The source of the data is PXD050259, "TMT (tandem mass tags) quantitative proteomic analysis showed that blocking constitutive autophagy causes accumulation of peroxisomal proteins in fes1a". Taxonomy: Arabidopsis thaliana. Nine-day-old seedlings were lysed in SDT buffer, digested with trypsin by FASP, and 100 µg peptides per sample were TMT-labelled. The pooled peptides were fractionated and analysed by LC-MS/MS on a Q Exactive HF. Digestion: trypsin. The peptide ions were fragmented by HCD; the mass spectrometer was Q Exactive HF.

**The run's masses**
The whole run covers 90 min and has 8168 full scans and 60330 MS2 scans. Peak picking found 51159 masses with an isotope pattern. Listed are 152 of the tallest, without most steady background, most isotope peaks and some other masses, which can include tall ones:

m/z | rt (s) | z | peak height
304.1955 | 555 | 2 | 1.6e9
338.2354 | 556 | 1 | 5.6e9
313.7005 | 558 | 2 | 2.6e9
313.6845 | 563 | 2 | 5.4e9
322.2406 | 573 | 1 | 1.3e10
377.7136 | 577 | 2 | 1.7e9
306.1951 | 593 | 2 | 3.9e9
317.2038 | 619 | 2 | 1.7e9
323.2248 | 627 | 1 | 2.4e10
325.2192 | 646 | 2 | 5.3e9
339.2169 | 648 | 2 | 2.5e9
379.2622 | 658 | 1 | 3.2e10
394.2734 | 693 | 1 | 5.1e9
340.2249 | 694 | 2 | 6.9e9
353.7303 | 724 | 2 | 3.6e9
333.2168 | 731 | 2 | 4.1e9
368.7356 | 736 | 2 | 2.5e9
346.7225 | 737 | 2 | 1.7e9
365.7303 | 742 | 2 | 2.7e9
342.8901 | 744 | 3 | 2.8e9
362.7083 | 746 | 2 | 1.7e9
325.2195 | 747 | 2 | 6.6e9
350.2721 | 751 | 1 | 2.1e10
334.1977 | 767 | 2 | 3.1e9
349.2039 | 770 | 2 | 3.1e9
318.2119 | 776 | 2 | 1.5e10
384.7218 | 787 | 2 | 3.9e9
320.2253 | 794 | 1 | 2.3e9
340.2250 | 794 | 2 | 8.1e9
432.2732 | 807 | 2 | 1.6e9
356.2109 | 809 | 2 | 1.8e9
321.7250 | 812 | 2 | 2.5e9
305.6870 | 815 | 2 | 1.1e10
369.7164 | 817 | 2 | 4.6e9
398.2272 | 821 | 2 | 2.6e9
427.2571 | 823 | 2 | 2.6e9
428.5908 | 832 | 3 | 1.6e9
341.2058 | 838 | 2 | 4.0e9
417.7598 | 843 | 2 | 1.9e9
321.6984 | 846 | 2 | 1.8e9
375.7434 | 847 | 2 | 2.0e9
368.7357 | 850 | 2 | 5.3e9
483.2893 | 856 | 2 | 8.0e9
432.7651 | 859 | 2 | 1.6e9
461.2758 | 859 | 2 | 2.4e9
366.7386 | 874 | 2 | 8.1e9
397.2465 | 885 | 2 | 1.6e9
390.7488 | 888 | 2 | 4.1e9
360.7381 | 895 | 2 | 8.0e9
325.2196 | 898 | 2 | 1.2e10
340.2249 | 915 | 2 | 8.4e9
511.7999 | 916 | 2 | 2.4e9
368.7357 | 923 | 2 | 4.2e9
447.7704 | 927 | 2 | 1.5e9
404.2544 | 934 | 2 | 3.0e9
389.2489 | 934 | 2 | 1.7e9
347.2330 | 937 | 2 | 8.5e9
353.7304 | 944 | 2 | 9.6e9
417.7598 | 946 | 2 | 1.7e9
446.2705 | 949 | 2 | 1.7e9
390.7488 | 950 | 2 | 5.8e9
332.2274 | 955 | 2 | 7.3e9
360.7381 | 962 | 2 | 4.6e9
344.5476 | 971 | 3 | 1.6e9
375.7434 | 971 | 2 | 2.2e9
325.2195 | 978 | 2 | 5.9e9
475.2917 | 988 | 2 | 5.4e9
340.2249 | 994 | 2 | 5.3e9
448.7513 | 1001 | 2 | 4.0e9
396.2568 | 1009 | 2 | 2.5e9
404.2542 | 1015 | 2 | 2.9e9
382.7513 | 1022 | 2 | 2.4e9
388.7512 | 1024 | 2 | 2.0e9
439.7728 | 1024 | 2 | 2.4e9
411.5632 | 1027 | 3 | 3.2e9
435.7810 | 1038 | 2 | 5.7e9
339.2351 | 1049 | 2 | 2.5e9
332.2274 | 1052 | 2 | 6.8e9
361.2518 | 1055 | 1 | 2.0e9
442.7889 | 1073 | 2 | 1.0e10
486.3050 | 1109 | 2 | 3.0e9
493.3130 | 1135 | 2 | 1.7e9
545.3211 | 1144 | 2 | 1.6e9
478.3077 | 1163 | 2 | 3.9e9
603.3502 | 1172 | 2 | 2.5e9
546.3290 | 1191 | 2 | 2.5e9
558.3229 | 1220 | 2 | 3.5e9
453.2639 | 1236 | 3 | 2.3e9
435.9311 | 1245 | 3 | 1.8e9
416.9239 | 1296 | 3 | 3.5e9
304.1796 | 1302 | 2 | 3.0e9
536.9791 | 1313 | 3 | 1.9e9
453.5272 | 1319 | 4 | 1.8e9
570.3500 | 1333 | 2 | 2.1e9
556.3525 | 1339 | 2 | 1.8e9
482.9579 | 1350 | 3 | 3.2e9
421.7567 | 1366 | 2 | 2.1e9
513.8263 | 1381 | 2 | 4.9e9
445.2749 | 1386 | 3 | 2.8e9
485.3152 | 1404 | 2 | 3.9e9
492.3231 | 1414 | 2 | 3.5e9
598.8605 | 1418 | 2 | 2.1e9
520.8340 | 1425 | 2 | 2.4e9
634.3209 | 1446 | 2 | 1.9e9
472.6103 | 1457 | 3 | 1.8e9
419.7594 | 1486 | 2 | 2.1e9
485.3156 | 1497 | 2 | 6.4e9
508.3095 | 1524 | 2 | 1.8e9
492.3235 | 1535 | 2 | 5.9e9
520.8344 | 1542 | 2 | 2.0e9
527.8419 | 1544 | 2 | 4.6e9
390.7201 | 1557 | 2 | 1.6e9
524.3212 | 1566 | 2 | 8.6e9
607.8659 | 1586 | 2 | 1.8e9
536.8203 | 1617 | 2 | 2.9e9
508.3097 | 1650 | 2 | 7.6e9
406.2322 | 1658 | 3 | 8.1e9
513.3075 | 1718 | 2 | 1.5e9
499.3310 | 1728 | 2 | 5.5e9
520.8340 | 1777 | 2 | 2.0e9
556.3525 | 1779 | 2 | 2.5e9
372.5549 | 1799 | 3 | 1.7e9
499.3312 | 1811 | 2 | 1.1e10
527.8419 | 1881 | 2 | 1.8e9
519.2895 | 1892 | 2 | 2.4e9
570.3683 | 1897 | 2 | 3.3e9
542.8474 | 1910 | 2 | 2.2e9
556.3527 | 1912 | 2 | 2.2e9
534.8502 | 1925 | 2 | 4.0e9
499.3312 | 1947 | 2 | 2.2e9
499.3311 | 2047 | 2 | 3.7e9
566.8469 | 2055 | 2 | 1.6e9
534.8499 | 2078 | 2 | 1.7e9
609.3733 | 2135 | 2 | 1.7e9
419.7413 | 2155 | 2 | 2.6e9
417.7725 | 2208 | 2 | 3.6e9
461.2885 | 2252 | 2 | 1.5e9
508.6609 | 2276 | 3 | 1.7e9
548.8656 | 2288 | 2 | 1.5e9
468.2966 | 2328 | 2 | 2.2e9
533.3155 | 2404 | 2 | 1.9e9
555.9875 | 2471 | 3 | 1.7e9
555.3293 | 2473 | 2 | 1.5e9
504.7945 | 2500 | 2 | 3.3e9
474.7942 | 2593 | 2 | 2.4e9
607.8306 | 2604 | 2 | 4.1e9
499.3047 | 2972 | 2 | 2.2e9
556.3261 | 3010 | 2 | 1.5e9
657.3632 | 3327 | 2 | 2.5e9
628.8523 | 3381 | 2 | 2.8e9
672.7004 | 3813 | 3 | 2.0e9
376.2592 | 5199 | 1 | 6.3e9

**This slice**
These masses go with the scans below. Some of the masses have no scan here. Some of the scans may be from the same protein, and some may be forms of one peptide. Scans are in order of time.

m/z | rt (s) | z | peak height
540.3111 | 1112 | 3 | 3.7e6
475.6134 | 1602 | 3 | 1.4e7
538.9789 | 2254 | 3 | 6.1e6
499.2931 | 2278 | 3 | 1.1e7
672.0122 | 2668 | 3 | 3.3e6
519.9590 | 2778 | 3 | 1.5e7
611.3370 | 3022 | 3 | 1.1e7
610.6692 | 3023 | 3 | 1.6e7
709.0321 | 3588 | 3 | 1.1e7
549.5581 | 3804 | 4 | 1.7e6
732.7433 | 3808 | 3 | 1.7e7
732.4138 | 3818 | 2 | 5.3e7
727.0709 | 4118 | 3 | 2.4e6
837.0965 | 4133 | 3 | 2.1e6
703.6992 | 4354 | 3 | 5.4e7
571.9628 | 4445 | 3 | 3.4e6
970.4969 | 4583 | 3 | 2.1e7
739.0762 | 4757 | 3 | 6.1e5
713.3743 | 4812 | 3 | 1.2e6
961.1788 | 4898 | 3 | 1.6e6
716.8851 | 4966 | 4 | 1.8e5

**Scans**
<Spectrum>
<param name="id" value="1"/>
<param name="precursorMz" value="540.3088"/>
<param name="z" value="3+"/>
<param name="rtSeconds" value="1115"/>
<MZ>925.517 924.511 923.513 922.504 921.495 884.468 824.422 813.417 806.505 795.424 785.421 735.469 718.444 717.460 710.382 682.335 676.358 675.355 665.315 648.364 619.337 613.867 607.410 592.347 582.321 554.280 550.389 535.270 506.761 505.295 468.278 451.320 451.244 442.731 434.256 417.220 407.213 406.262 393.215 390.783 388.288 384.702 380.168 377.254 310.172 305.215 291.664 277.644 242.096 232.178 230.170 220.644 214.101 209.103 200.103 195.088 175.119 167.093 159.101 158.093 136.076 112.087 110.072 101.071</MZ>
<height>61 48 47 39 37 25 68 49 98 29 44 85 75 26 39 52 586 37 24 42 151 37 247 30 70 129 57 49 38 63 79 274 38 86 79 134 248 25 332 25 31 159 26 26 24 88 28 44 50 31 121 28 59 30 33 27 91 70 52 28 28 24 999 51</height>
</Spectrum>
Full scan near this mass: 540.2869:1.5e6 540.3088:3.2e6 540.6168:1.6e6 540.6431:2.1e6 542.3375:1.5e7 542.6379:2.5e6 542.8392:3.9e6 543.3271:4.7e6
Peptide call: [TMTpro]-EANGHAQGVK[TMTpro] (99%)
Source protein: Outer envelope protein 61 (OEP61, B7ZWR6)
Annotated peaks: 451.320 y1, 550.389 y2, 607.410 y3, 735.469 y4, 806.505 y5, 434.256 b1, 505.295 b2, 619.337 b3, 676.358 b4, 813.417 b5, 407.213 b5^2, 442.731 b6^2, 506.761 b7^2, 535.270 b8^2, 717.460 y4-H2O, 718.444 y4-NH3, 406.262 a1, 648.364 a4, 785.421 a5, 167.093 int. GH-CO, 195.088 int. GH, 200.103 int. AQ, 209.103 int. HA, 380.168 int. ANGH, 101.071 imm Q, 110.072 imm H, 305.215 whole tag

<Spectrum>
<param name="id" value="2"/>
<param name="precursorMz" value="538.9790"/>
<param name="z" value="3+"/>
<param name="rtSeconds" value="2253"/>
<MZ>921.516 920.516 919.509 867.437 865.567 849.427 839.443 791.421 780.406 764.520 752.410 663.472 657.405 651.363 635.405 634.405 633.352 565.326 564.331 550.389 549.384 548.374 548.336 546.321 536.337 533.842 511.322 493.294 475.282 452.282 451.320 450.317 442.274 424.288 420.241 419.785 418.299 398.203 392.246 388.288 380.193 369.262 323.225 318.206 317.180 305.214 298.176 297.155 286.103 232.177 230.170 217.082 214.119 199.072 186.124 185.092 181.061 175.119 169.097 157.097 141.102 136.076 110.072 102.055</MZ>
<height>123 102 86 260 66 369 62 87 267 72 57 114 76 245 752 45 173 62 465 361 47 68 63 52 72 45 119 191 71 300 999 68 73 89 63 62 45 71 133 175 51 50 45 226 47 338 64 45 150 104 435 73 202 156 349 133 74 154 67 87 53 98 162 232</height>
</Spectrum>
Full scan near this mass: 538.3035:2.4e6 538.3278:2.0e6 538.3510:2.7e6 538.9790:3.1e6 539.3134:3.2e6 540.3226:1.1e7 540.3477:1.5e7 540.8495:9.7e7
Peptide call: [TMTpro]-STASESLPSK[TMTpro] (99%)
Source protein: Glycosyltransferase-like KOBITO 1 (ELD1, Q9C9Z9)
Annotated peaks: 451.320 y1, 635.405 y3, 318.206 y3^2, 392.246 b1, 493.294 b2, 564.331 b3, 651.363 b4, 780.406 b5, 867.437 b6, 475.282 b2-H2O, 546.321 b3-H2O, 633.352 b4-H2O, 849.427 b6-H2O, 536.337 a3, 752.410 a5, 839.443 a6, 157.097 int. PS-CO, 185.092 int. PS, 199.072 int. SE-H2O, 217.082 int. SE, 298.176 int. SLP, 102.055 imm E, 305.214 whole tag

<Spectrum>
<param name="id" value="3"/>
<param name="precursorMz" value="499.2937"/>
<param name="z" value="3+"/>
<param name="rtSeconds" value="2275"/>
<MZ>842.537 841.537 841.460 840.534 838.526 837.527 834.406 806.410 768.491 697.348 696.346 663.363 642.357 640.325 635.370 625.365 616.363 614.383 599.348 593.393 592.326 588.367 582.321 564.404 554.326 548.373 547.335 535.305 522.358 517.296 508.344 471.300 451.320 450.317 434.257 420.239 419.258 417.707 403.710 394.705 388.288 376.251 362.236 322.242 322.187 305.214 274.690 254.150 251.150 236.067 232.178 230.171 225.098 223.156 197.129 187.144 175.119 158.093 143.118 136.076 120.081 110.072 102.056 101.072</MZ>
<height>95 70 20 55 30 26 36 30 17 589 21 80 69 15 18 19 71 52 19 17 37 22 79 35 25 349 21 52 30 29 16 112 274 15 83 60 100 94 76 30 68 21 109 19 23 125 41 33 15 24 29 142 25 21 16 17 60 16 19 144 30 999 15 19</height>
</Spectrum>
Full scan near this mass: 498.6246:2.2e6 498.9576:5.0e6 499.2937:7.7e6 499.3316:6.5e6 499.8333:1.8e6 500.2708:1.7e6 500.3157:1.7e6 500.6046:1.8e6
Peptide call: [TMTpro]-NYDHLPK[TMTpro] with an M+1 precursor (98%)
Source protein: Glycosyltransferase-like KOBITO 1 (ELD1, Q9C9Z9)
Annotated peaks: 451.320 y1, 548.373 y2, 274.690 y2^2, 419.258 b1, 582.321 b2, 697.348 b3, 834.406 b4, 417.707 b4^2, 554.326 a2, 806.410 a4, 223.156 int. HL-CO, 251.150 int. HL, 110.072 imm H, 136.076 imm Y, 305.214 whole tag

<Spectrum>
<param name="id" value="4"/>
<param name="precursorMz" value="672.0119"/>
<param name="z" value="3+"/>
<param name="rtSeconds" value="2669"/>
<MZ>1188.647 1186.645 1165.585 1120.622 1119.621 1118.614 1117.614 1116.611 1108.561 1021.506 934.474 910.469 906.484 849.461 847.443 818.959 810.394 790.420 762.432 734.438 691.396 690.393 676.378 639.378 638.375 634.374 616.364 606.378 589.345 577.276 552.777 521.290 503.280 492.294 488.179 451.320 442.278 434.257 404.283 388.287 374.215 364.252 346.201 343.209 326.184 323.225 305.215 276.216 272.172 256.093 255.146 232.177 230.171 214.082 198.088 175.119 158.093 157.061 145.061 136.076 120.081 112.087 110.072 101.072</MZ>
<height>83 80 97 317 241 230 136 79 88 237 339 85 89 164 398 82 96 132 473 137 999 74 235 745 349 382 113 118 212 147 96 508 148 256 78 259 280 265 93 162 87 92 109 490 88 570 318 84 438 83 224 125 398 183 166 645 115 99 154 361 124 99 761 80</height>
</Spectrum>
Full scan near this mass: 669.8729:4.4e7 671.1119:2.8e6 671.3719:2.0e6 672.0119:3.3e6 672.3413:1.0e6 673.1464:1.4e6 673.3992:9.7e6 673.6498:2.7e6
Peptide call: [TMTpro]-ESLGASGSSSGNSFVAPR (99%)
Source protein: Outer envelope protein 61 (OEP61, B7ZWR6)
Annotated peaks: 175.119 y1, 272.172 y2, 343.209 y3, 442.278 y4, 589.345 y5, 676.378 y6, 790.420 y7, 847.443 y8, 934.474 y9, 1021.506 y10, 434.257 b1, 521.290 b2, 634.374 b3, 691.396 b4, 762.432 b5, 849.461 b6, 906.484 b7, 158.093 y1-NH3, 255.146 y2-NH3, 326.184 y3-NH3, 503.280 b2-H2O, 616.364 b3-H2O, 606.378 a3, 734.438 a5, 145.061 int. SG, 112.087 imm R-NH3, 120.081 imm F, 305.215 whole tag

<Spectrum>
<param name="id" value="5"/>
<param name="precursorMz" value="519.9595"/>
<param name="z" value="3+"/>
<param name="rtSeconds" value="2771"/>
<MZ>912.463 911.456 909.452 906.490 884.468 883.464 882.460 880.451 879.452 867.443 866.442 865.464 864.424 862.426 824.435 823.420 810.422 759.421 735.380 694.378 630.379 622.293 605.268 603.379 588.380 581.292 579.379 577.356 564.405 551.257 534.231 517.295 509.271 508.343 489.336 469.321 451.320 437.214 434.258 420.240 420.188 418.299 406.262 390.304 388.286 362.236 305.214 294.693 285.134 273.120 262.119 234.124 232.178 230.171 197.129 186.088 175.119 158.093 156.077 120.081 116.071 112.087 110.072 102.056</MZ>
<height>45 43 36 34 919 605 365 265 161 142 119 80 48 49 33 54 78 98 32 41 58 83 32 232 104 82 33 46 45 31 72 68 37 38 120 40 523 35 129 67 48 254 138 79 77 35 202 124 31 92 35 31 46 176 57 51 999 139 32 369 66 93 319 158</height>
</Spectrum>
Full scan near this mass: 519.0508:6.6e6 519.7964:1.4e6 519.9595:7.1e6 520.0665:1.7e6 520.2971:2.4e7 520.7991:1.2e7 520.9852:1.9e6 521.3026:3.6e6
Peptide call: [TMTpro]-EM[Oxidation]LEFHK[TMTpro] (85%); or [TMTpro]-EM[Oxidation]IEFHK[TMTpro] (10%)
The sequence fits with Ile and with Leu.
Source protein: Mannose-1-phosphate guanylyltransferase 1 (CYT1, O22287) (or a close relative)
Annotated peaks (best match): 451.320 y1, 588.380 y2, 294.693 y2^2, 434.258 b1, 581.292 b2, 694.378 b3, 823.420 b4, 517.295 b2-CH4SO, 630.379 b3-CH4SO, 759.421 b4-CH4SO, 906.490 b5-CH4SO, 406.262 a1, 102.056 imm E, 110.072 imm H, 120.081 imm F, 305.214 whole tag

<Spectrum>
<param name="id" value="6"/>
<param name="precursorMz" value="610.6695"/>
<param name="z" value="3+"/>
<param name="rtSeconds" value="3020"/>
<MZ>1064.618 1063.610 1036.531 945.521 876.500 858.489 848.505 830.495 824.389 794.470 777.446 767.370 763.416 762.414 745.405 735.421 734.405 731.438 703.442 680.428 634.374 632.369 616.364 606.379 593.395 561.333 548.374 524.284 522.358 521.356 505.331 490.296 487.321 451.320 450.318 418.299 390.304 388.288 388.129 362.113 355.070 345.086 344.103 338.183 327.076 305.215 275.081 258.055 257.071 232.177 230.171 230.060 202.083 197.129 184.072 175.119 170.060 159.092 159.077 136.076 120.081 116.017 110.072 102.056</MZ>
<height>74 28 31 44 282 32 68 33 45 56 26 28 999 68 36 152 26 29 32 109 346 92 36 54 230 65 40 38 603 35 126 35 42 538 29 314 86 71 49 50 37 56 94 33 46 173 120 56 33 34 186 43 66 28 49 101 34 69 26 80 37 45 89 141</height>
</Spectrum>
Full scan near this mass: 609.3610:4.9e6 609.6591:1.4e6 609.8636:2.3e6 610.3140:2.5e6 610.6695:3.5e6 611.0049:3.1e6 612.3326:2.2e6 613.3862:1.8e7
Peptide call: [TMTpro]-ISEEIC[Carbamidomethyl]NSAAK[TMTpro] (99%)
Source protein: Plastidial pyruvate kinase 1, chloroplastic (PKP1, Q9LIK0)
Annotated peaks: 451.320 y1, 522.358 y2, 593.395 y3, 680.428 y4, 794.470 y5, 418.299 b1, 505.331 b2, 634.374 b3, 763.416 b4, 876.500 b5, 1036.531 b6, 777.446 y5-NH3, 487.321 b2-H2O, 616.364 b3-H2O, 745.405 b4-H2O, 858.489 b5-H2O, 390.304 a1, 606.379 a3, 735.421 a4, 848.505 a5, 159.077 int. SA, 184.072 int. NS-H2O, 202.083 int. NS, 275.081 int. C[Carbamidomethyl]N, 344.103 int. C[Carbamidomethyl]NS-H2O, 362.113 int. C[Carbamidomethyl]NS, 102.056 imm E, 305.215 whole tag

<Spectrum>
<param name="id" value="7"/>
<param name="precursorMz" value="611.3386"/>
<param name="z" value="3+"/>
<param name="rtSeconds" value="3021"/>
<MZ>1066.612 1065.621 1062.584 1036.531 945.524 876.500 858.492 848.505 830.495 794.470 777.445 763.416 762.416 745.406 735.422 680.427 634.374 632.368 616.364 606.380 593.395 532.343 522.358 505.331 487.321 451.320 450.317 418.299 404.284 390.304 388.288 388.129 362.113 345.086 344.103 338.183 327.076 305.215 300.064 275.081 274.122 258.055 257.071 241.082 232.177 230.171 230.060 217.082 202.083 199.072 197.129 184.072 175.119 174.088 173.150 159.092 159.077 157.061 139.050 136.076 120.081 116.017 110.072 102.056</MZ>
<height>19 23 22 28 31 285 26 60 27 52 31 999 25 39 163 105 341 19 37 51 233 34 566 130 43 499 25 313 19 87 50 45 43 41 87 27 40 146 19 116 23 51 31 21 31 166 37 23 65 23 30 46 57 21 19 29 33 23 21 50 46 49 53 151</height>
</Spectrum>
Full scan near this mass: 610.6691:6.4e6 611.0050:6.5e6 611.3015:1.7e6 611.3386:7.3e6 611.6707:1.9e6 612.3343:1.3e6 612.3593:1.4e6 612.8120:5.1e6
Peptide call: [TMTpro]-ISEEIC[Carbamidomethyl]NSAAK[TMTpro] with an M+2 precursor (99%)
Source protein: Plastidial pyruvate kinase 1, chloroplastic (PKP1, Q9LIK0)
Annotated peaks: 451.320 y1, 522.358 y2, 593.395 y3, 680.427 y4, 794.470 y5, 418.299 b1, 505.331 b2, 634.374 b3, 763.416 b4, 876.500 b5, 1036.531 b6, 777.445 y5-NH3, 487.321 b2-H2O, 616.364 b3-H2O, 745.406 b4-H2O, 858.492 b5-H2O, 390.304 a1, 606.380 a3, 735.422 a4, 848.505 a5, 159.077 int. SA, 174.088 int. NS-CO, 184.072 int. NS-H2O, 199.072 int. SE-H2O, 202.083 int. NS, 217.082 int. SE, 274.122 int. IC[Carbamidomethyl], 275.081 int. C[Carbamidomethyl]N, 344.103 int. C[Carbamidomethyl]NS-H2O, 362.113 int. C[Carbamidomethyl]NS, 102.056 imm E, 305.215 whole tag

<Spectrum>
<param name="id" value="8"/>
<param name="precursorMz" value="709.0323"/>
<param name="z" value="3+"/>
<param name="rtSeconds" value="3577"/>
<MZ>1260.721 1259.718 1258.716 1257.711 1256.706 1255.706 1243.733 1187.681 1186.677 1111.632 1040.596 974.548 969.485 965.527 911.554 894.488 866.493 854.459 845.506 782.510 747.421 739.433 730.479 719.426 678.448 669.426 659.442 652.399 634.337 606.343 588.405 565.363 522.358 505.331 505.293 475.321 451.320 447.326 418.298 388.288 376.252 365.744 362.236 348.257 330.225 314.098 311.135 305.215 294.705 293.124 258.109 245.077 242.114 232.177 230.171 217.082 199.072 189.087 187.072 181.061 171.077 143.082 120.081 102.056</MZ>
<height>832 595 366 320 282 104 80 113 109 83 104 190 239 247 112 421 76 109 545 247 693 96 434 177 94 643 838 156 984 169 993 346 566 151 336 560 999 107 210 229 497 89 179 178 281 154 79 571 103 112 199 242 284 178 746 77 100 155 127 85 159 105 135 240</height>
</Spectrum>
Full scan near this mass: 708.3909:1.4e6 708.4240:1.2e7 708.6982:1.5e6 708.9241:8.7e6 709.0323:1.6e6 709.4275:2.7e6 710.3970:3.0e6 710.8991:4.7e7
Peptide call: [TMTpro]-LSFSDDM[Oxidation]ESNLNK[TMTpro] with an M+1 precursor (90%)
Source protein: Plastidial pyruvate kinase 1, chloroplastic (PKP1, Q9LIK0)
Annotated peaks: 451.320 y1, 565.363 y2, 678.448 y3, 418.298 b1, 505.331 b2, 652.399 b3, 739.433 b4, 854.459 b5, 969.485 b6, 102.056 imm E, 120.081 imm F, 305.215 whole tag

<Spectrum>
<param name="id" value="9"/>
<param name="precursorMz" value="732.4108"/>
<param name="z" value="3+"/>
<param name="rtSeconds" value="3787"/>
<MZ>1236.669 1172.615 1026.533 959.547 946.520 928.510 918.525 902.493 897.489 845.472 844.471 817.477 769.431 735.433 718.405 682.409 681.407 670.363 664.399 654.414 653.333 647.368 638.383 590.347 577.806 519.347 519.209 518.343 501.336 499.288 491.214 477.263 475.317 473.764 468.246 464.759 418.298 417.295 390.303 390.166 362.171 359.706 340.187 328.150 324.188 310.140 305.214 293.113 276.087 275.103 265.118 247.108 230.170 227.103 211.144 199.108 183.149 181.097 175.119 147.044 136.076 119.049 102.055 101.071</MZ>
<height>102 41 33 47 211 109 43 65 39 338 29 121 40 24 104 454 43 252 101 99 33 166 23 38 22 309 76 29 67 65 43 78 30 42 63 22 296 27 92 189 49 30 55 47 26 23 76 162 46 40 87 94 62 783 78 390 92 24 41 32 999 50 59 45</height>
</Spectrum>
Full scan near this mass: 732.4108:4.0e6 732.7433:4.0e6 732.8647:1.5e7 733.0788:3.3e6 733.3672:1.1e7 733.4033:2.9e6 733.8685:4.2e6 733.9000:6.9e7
Peptide call: [TMTpro]-GDLGAQIPLEQVPAAQQR (90%)
Source protein: Plastidial pyruvate kinase 1, chloroplastic (PKP1, Q9LIK0)
Annotated peaks: 175.119 y1, 670.363 y6, 769.431 y7, 897.489 y8, 1026.533 y9, 1236.669 y11, 477.263 b2, 590.347 b3, 647.368 b4, 718.405 b5, 959.547 b7, 653.333 y6-NH3, 101.071 imm Q, 102.055 imm E, 305.214 whole tag

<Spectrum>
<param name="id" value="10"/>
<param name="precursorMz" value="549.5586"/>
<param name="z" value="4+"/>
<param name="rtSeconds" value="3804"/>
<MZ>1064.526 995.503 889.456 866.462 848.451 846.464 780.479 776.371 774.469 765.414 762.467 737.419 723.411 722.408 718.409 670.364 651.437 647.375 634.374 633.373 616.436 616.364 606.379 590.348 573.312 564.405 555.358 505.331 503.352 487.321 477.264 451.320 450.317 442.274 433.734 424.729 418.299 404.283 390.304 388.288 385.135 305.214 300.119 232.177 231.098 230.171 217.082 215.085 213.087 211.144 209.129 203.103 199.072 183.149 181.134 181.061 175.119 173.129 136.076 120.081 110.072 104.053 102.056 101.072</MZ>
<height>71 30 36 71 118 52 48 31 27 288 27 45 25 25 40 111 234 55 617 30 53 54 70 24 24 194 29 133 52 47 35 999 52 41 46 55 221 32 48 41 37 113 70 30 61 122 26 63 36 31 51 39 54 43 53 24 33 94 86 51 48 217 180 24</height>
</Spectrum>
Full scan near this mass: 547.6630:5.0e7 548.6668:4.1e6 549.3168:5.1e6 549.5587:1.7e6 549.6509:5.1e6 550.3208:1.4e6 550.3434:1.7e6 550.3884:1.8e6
The same neutral mass as scan 9, at another charge and at about the same time. Shared peaks include scan 9's b2, b3, b4, b5, y1 and y6.
Peptide call: [TMTpro]-GDLGAQIPLEQVPAAQQR (90%)
Source protein: Plastidial pyruvate kinase 1, chloroplastic (PKP1, Q9LIK0)
Annotated peaks: 175.119 y1, 573.312 y5, 670.364 y6, 477.264 b2, 590.348 b3, 647.375 b4, 718.409 b5, 846.464 b6, 101.072 imm Q, 102.056 imm E, 305.214 whole tag

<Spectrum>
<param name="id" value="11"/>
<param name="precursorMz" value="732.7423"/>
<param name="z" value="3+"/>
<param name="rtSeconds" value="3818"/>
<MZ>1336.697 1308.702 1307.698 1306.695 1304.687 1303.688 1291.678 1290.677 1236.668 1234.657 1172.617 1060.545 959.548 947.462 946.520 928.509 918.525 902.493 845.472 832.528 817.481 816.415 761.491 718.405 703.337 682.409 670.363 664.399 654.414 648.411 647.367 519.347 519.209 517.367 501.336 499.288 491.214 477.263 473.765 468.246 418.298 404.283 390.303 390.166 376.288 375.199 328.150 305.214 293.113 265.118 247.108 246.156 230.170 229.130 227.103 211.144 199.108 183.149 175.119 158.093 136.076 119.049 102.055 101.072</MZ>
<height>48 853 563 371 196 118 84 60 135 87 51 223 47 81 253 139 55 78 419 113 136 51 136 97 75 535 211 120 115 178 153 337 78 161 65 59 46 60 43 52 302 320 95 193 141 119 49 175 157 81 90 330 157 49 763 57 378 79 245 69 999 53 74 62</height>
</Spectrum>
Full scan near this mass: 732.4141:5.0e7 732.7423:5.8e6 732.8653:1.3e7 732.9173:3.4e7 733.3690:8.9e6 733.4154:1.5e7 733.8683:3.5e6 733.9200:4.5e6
Peptide call: [TMTpro]-GDLGAQIPLEQVPAAQQR with an M+1 precursor (65%)
Source protein: Plastidial pyruvate kinase 1, chloroplastic (PKP1, Q9LIK0), if the peptide is right
Annotated peaks: 175.119 y1, 670.363 y6, 1236.668 y11, 477.263 b2, 647.367 b4, 718.405 b5, 959.548 b7, 158.093 y1-NH3, 101.072 imm Q, 102.055 imm E, 305.214 whole tag

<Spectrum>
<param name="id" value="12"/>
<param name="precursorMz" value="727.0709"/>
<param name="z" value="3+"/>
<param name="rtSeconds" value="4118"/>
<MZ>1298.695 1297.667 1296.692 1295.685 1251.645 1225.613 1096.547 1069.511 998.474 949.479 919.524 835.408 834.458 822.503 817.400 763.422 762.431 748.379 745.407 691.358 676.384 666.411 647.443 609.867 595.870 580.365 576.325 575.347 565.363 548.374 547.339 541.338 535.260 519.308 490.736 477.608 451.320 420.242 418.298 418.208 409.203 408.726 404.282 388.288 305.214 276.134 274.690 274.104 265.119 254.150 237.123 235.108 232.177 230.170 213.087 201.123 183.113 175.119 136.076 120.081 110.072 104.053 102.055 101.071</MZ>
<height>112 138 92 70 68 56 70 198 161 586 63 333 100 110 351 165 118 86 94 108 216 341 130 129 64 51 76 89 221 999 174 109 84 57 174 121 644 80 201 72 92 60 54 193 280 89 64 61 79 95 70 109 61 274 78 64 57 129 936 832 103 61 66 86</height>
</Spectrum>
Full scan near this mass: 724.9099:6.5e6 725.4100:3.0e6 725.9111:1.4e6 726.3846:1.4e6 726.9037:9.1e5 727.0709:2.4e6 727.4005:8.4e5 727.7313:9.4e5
Peptide call: [TMTpro]-DVGDGSYAVTYVVPK[TMTpro] with an M+1 precursor (99%)
Source protein: hypothetical protein (AT9943_LOCUS11890, A0A7G2ESJ9)
Annotated peaks: 451.320 y1, 548.374 y2, 274.690 y2^2, 647.443 y3, 420.242 b1, 519.308 b2, 576.325 b3, 691.358 b4, 748.379 b5, 835.408 b6, 998.474 b7, 1069.511 b8, 817.400 b6-H2O, 136.076 imm Y, 305.214 whole tag

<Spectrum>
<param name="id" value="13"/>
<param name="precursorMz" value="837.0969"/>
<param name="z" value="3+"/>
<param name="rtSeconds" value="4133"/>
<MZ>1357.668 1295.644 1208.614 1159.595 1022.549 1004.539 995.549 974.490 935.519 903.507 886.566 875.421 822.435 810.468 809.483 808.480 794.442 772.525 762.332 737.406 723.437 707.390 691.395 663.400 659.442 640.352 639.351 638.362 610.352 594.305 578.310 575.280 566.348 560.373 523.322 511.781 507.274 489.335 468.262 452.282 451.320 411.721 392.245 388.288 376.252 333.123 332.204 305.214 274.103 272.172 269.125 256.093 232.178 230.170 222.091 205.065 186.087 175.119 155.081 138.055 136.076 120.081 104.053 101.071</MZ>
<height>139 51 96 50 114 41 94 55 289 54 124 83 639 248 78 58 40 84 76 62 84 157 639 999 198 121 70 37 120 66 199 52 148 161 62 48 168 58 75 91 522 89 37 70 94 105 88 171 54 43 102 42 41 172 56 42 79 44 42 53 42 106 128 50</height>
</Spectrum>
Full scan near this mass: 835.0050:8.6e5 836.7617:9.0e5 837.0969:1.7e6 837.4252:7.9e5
Peptide call: [TMTpro]-SDALMLSGESAM[Oxidation]GQFPDK[TMTpro] with an M+1 precursor (99%)
Source protein: Plastidial pyruvate kinase 1, chloroplastic (PKP1, Q9LIK0)
Annotated peaks: 451.320 y1, 566.348 y2, 663.400 y3, 332.204 y3^2, 810.468 y4, 995.549 y6, 392.245 b1, 507.274 b2, 578.310 b3, 691.395 b4, 822.435 b5, 935.519 b6, 1022.549 b7, 1208.614 b9, 1295.644 b10, 1004.539 b7-H2O, 794.442 a5, 186.087 int. GQ, 205.065 int. M[Oxidation]G, 256.093 int. SGE-H2O, 274.103 int. SGE, 333.123 int. M[Oxidation]GQ, 101.071 imm Q, 104.053 imm M, 120.081 imm F, 305.214 whole tag

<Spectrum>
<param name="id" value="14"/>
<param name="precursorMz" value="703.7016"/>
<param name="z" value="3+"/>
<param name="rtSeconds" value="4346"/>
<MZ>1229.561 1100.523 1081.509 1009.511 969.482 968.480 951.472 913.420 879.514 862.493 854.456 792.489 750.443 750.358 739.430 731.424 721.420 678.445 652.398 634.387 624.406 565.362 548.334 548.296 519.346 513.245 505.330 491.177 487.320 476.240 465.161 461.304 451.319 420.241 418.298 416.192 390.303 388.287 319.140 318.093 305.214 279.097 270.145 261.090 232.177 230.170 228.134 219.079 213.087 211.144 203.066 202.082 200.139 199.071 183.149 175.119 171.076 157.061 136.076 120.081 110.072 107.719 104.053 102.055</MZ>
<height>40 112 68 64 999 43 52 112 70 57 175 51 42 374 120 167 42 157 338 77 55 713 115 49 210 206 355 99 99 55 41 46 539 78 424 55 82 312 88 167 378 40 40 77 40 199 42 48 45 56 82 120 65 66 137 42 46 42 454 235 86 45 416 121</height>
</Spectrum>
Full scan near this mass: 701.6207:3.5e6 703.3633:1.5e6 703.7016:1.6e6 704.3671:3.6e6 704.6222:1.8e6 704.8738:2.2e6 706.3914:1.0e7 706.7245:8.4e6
Peptide call: [TMTpro]-LSFSDDMESNLNK[TMTpro] with an M+1 precursor (99%)
Source protein: Plastidial pyruvate kinase 1, chloroplastic (PKP1, Q9LIK0)
Annotated peaks: 451.319 y1, 565.362 y2, 678.445 y3, 792.489 y4, 879.514 y5, 418.298 b1, 505.330 b2, 652.398 b3, 739.430 b4, 854.456 b5, 969.482 b6, 1100.523 b7, 1229.561 b8, 548.334 y2-NH3, 862.493 y5-NH3, 487.320 b2-H2O, 634.387 b3-H2O, 721.420 b4-H2O, 951.472 b6-H2O, 390.303 a1, 624.406 a3, 200.139 int. NL-CO, 202.082 int. SN, 203.066 int. SD, 228.134 int. NL, 261.090 int. ME, 318.093 int. SDD, 465.161 int. FSDD, 102.055 imm E, 104.053 imm M, 120.081 imm F, 305.214 whole tag

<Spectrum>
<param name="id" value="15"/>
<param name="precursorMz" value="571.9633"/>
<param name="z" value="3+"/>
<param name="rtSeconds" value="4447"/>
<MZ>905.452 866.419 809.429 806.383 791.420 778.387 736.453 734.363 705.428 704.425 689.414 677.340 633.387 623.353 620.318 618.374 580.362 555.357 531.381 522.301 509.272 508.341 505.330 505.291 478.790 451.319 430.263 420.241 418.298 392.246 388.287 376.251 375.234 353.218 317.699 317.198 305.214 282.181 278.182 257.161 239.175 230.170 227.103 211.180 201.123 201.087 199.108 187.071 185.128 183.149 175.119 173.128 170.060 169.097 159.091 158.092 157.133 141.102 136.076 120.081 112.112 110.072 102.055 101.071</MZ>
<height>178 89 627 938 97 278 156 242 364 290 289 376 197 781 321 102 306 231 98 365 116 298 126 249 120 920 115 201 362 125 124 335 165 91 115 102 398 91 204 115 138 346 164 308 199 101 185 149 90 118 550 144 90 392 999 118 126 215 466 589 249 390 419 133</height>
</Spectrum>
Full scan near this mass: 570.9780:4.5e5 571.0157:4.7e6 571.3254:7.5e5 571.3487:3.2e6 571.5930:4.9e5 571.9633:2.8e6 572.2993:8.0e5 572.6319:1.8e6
Peptide call: [TMTpro]-AEDGEVWTFTVR (99%)
Source protein: Plastidial pyruvate kinase 1, chloroplastic (PKP1, Q9LIK0)
Annotated peaks: 175.119 y1, 375.234 y3, 522.301 y4, 623.353 y5, 809.429 y6, 376.251 b1, 505.291 b2, 620.318 b3, 677.340 b4, 806.383 b5, 905.452 b6, 158.092 y1-NH3, 257.161 y2-NH3, 791.420 y6-H2O, 778.387 a5, 102.055 imm E, 120.081 imm F, 159.091 imm W, 305.214 whole tag

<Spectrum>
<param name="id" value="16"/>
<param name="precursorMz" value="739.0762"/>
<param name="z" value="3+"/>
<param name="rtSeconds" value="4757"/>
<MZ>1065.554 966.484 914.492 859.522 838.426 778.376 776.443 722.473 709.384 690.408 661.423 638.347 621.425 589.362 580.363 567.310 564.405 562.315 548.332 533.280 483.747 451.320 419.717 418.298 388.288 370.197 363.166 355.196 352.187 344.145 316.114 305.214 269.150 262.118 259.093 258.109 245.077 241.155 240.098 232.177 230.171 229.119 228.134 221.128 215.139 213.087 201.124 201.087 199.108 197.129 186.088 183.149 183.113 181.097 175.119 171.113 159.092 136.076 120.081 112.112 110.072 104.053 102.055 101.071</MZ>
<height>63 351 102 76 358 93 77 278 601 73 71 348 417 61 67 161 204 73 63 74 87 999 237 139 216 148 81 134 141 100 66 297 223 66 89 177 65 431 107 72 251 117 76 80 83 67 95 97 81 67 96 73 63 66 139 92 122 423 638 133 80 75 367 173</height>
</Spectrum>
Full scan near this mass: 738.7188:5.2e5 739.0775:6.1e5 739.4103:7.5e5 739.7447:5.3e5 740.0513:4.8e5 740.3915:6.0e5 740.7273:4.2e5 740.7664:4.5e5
Peptide call: [TMTpro]-FDAAEQVEDALTGLK[TMTpro] (99%)
Source protein: hypothetical protein (AT9943_LOCUS11890, A0A7G2ESJ9)
Annotated peaks: 451.320 y1, 564.405 y2, 621.425 y3, 722.473 y4, 567.310 b2, 638.347 b3, 709.384 b4, 838.426 b5, 966.484 b6, 1065.554 b7, 171.113 int. GL, 197.129 int. LT-H2O, 201.087 int. AE, 201.124 int. VE-CO, 215.139 int. LT, 228.134 int. QV, 229.119 int. VE, 240.098 int. EQ-H2O, 245.077 int. ED, 258.109 int. EQ, 316.114 int. EDA, 344.145 int. VED, 101.071 imm Q, 102.055 imm E, 120.081 imm F, 305.214 whole tag

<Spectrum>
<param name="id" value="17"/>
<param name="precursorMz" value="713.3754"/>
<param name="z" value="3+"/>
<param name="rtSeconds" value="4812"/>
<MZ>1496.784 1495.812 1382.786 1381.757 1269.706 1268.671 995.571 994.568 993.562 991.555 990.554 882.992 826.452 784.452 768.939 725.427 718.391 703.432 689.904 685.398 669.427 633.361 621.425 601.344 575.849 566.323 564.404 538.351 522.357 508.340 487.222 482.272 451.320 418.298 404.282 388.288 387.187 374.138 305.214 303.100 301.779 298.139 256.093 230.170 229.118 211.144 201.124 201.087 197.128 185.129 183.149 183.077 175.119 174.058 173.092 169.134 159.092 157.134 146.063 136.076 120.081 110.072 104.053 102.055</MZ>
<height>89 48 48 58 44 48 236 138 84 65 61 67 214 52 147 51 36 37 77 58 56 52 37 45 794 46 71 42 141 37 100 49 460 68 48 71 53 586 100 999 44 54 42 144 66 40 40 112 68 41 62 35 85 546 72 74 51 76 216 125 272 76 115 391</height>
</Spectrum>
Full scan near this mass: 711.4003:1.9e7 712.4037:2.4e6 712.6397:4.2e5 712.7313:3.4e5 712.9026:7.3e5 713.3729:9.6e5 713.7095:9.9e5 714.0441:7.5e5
Peptide call: [Acetyl]-MEAIDSAIDPLRDFAK[TMTpro] (99%)
Source protein: Protein transport protein Sec61 subunit gamma-3 (SEC61G3, Q9SMP2)
Annotated peaks: 451.320 y1, 522.357 y2, 669.427 y3, 784.452 y4, 575.849 y7^2, 633.361 y8^2, 689.904 y9^2, 725.427 y10^2, 768.939 y11^2, 826.452 y12^2, 882.992 y13^2, 174.058 b1, 303.100 b2, 374.138 b3, 487.222 b4, 146.063 a1, 157.134 int. AI-CO, 173.092 int. EA-CO, 183.077 int. EA-H2O, 183.149 int. PL-CO, 185.129 int. AI, 201.087 int. EA, 201.124 int. ID-CO, 211.144 int. PL, 229.118 int. ID, 387.187 int. AIDS, 482.272 int. DPLR, 102.055 imm E, 104.053 imm M, 120.081 imm F, 305.214 whole tag

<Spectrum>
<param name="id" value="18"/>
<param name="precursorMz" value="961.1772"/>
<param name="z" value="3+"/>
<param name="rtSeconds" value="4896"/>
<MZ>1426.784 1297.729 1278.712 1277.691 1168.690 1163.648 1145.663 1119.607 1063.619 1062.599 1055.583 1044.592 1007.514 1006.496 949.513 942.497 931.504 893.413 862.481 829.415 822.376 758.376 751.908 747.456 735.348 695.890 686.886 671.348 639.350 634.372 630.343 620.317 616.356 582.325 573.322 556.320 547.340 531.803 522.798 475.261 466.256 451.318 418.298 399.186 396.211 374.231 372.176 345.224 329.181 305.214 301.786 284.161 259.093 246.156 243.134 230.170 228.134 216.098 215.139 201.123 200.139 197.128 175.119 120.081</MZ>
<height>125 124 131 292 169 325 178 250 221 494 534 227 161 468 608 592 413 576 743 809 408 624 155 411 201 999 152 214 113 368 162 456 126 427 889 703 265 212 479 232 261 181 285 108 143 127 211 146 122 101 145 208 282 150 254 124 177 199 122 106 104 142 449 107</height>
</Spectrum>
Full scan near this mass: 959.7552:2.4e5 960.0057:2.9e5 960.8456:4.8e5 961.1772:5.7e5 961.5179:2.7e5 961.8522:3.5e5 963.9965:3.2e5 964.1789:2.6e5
Peptide call: [TMTpro]-IESIDSLTNLEEIILASDGAM[Oxidation]VAR with an M+1 precursor (99%)
Source protein: Plastidial pyruvate kinase 1, chloroplastic (PKP1, Q9LIK0)
Annotated peaks: 175.119 y1, 246.156 y2, 345.224 y3, 620.317 y6, 735.348 y7, 822.376 y8, 893.413 y9, 1006.496 y10, 418.298 b1, 547.340 b2, 634.372 b3, 747.456 b4, 862.481 b5, 949.513 b6, 1062.599 b7, 1163.648 b8, 1277.691 b9, 556.320 y6-CH4SO, 671.348 y7-CH4SO, 758.376 y8-CH4SO, 829.415 y9-CH4SO, 942.497 y10-CH4SO, 1055.583 y11-CH4SO, 616.356 b3-H2O, 931.504 b6-H2O, 1044.592 b7-H2O, 329.181 int. LTN, 372.176 int. LEE, 305.214 whole tag

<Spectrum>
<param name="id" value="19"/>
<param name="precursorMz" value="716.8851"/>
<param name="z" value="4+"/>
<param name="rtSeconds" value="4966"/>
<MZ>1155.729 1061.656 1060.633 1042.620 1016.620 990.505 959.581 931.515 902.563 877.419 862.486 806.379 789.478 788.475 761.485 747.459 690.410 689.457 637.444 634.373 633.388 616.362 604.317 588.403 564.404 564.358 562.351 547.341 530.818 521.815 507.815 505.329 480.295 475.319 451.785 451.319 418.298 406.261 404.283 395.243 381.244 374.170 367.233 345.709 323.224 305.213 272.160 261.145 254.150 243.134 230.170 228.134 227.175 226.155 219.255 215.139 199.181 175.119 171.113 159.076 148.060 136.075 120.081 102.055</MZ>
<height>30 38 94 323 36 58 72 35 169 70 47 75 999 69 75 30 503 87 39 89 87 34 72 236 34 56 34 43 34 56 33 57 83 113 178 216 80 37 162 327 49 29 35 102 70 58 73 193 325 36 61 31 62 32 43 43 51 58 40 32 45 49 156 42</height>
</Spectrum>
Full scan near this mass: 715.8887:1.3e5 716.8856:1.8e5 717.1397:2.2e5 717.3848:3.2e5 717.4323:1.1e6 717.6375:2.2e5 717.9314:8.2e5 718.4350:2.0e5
Peptide call: [TMTpro]-IESIDSLTNLEEIILASDGAMVAR (90%)
Source protein: Plastidial pyruvate kinase 1, chloroplastic (PKP1, Q9LIK0)
Annotated peaks: 175.119 y1, 806.379 y8, 877.419 y9, 990.505 y10, 418.298 b1, 547.341 b2, 634.373 b3, 747.459 b4, 862.486 b5, 616.362 b3-H2O, 102.055 imm E, 305.213 whole tag
Probable second peptide in the scan: [TMTpro]-TVGAGVIGTILE, 2+, precursor 717.43. Ions: 148.060 y1, 261.145 y2, 505.329 b2, 562.351 b3, 633.388 b4, 690.410 b5, 789.478 b6, 902.563 b7, 959.581 b8, 1060.633 b9

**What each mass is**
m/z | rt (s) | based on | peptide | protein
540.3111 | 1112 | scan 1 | [TMTpro]-EANGHAQGVK[TMTpro] | OEP61
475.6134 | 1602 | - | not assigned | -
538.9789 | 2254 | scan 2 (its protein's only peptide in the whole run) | [TMTpro]-STASESLPSK[TMTpro] | ELD1 (rests on one peptide)
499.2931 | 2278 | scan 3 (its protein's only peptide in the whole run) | [TMTpro]-NYDHLPK[TMTpro] with an M+1 precursor | ELD1 (rests on one peptide)
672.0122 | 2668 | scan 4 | [TMTpro]-ESLGASGSSSGNSFVAPR | OEP61
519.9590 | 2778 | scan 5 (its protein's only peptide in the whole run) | [TMTpro]-EM[Oxidation]LEFHK[TMTpro] | CYT1 (or a close relative) (rests on one peptide)
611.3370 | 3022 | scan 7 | [TMTpro]-ISEEIC[Carbamidomethyl]NSAAK[TMTpro] with an M+2 precursor | PKP1
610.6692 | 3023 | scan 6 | [TMTpro]-ISEEIC[Carbamidomethyl]NSAAK[TMTpro] | PKP1
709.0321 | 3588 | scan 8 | [TMTpro]-LSFSDDM[Oxidation]ESNLNK[TMTpro] with an M+1 precursor | PKP1
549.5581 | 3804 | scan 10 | [TMTpro]-GDLGAQIPLEQVPAAQQR | PKP1
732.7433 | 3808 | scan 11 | [TMTpro]-GDLGAQIPLEQVPAAQQR with an M+1 precursor (uncertain) | PKP1, if the peptide is right
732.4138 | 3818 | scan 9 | [TMTpro]-GDLGAQIPLEQVPAAQQR | PKP1
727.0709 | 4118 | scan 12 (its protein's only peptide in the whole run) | [TMTpro]-DVGDGSYAVTYVVPK[TMTpro] with an M+1 precursor | hypothetical protein (A0A7G2ESJ9) (rests on one peptide)
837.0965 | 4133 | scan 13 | [TMTpro]-SDALMLSGESAM[Oxidation]GQFPDK[TMTpro] with an M+1 precursor | PKP1
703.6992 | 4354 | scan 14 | [TMTpro]-LSFSDDMESNLNK[TMTpro] with an M+1 precursor | PKP1
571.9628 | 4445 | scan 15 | [TMTpro]-AEDGEVWTFTVR | PKP1
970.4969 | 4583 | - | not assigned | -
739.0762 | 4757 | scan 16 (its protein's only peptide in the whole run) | [TMTpro]-FDAAEQVEDALTGLK[TMTpro] | hypothetical protein (A0A7G2ESJ9) (rests on one peptide)
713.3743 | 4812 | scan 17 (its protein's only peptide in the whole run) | [Acetyl]-MEAIDSAIDPLRDFAK[TMTpro] | SEC61G3 (rests on one peptide)
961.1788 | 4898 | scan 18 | [TMTpro]-IESIDSLTNLEEIILASDGAM[Oxidation]VAR with an M+1 precursor | PKP1
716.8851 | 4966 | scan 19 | [TMTpro]-IESIDSLTNLEEIILASDGAMVAR | PKP1

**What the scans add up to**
- Scans 1 and 4: 2 peptides of Outer envelope protein 61 (OEP61, B7ZWR6). These scans cover residues 261-270 and 411-428 of its 554 residues.
- Scans 2 and 3: 2 peptides of Glycosyltransferase-like KOBITO 1 (ELD1, Q9C9Z9). These scans cover residues 300-306 and 488-497 of its 533 residues.
- Scans 6, 7, 8, 9, 10, 13, 14, 15, 18 and 19: 6 peptides of Plastidial pyruvate kinase 1, chloroplastic (PKP1, Q9LIK0). These scans cover residues 200-211, 345-386, 430-447, 485-495 and 551-563 of its 596 residues. Scan 11 may belong here too.
- Scans 12 and 16: 2 peptides of hypothetical protein (AT9943_LOCUS11890, A0A7G2ESJ9). These scans cover residues 186-200 and 553-567 of its 1388 residues.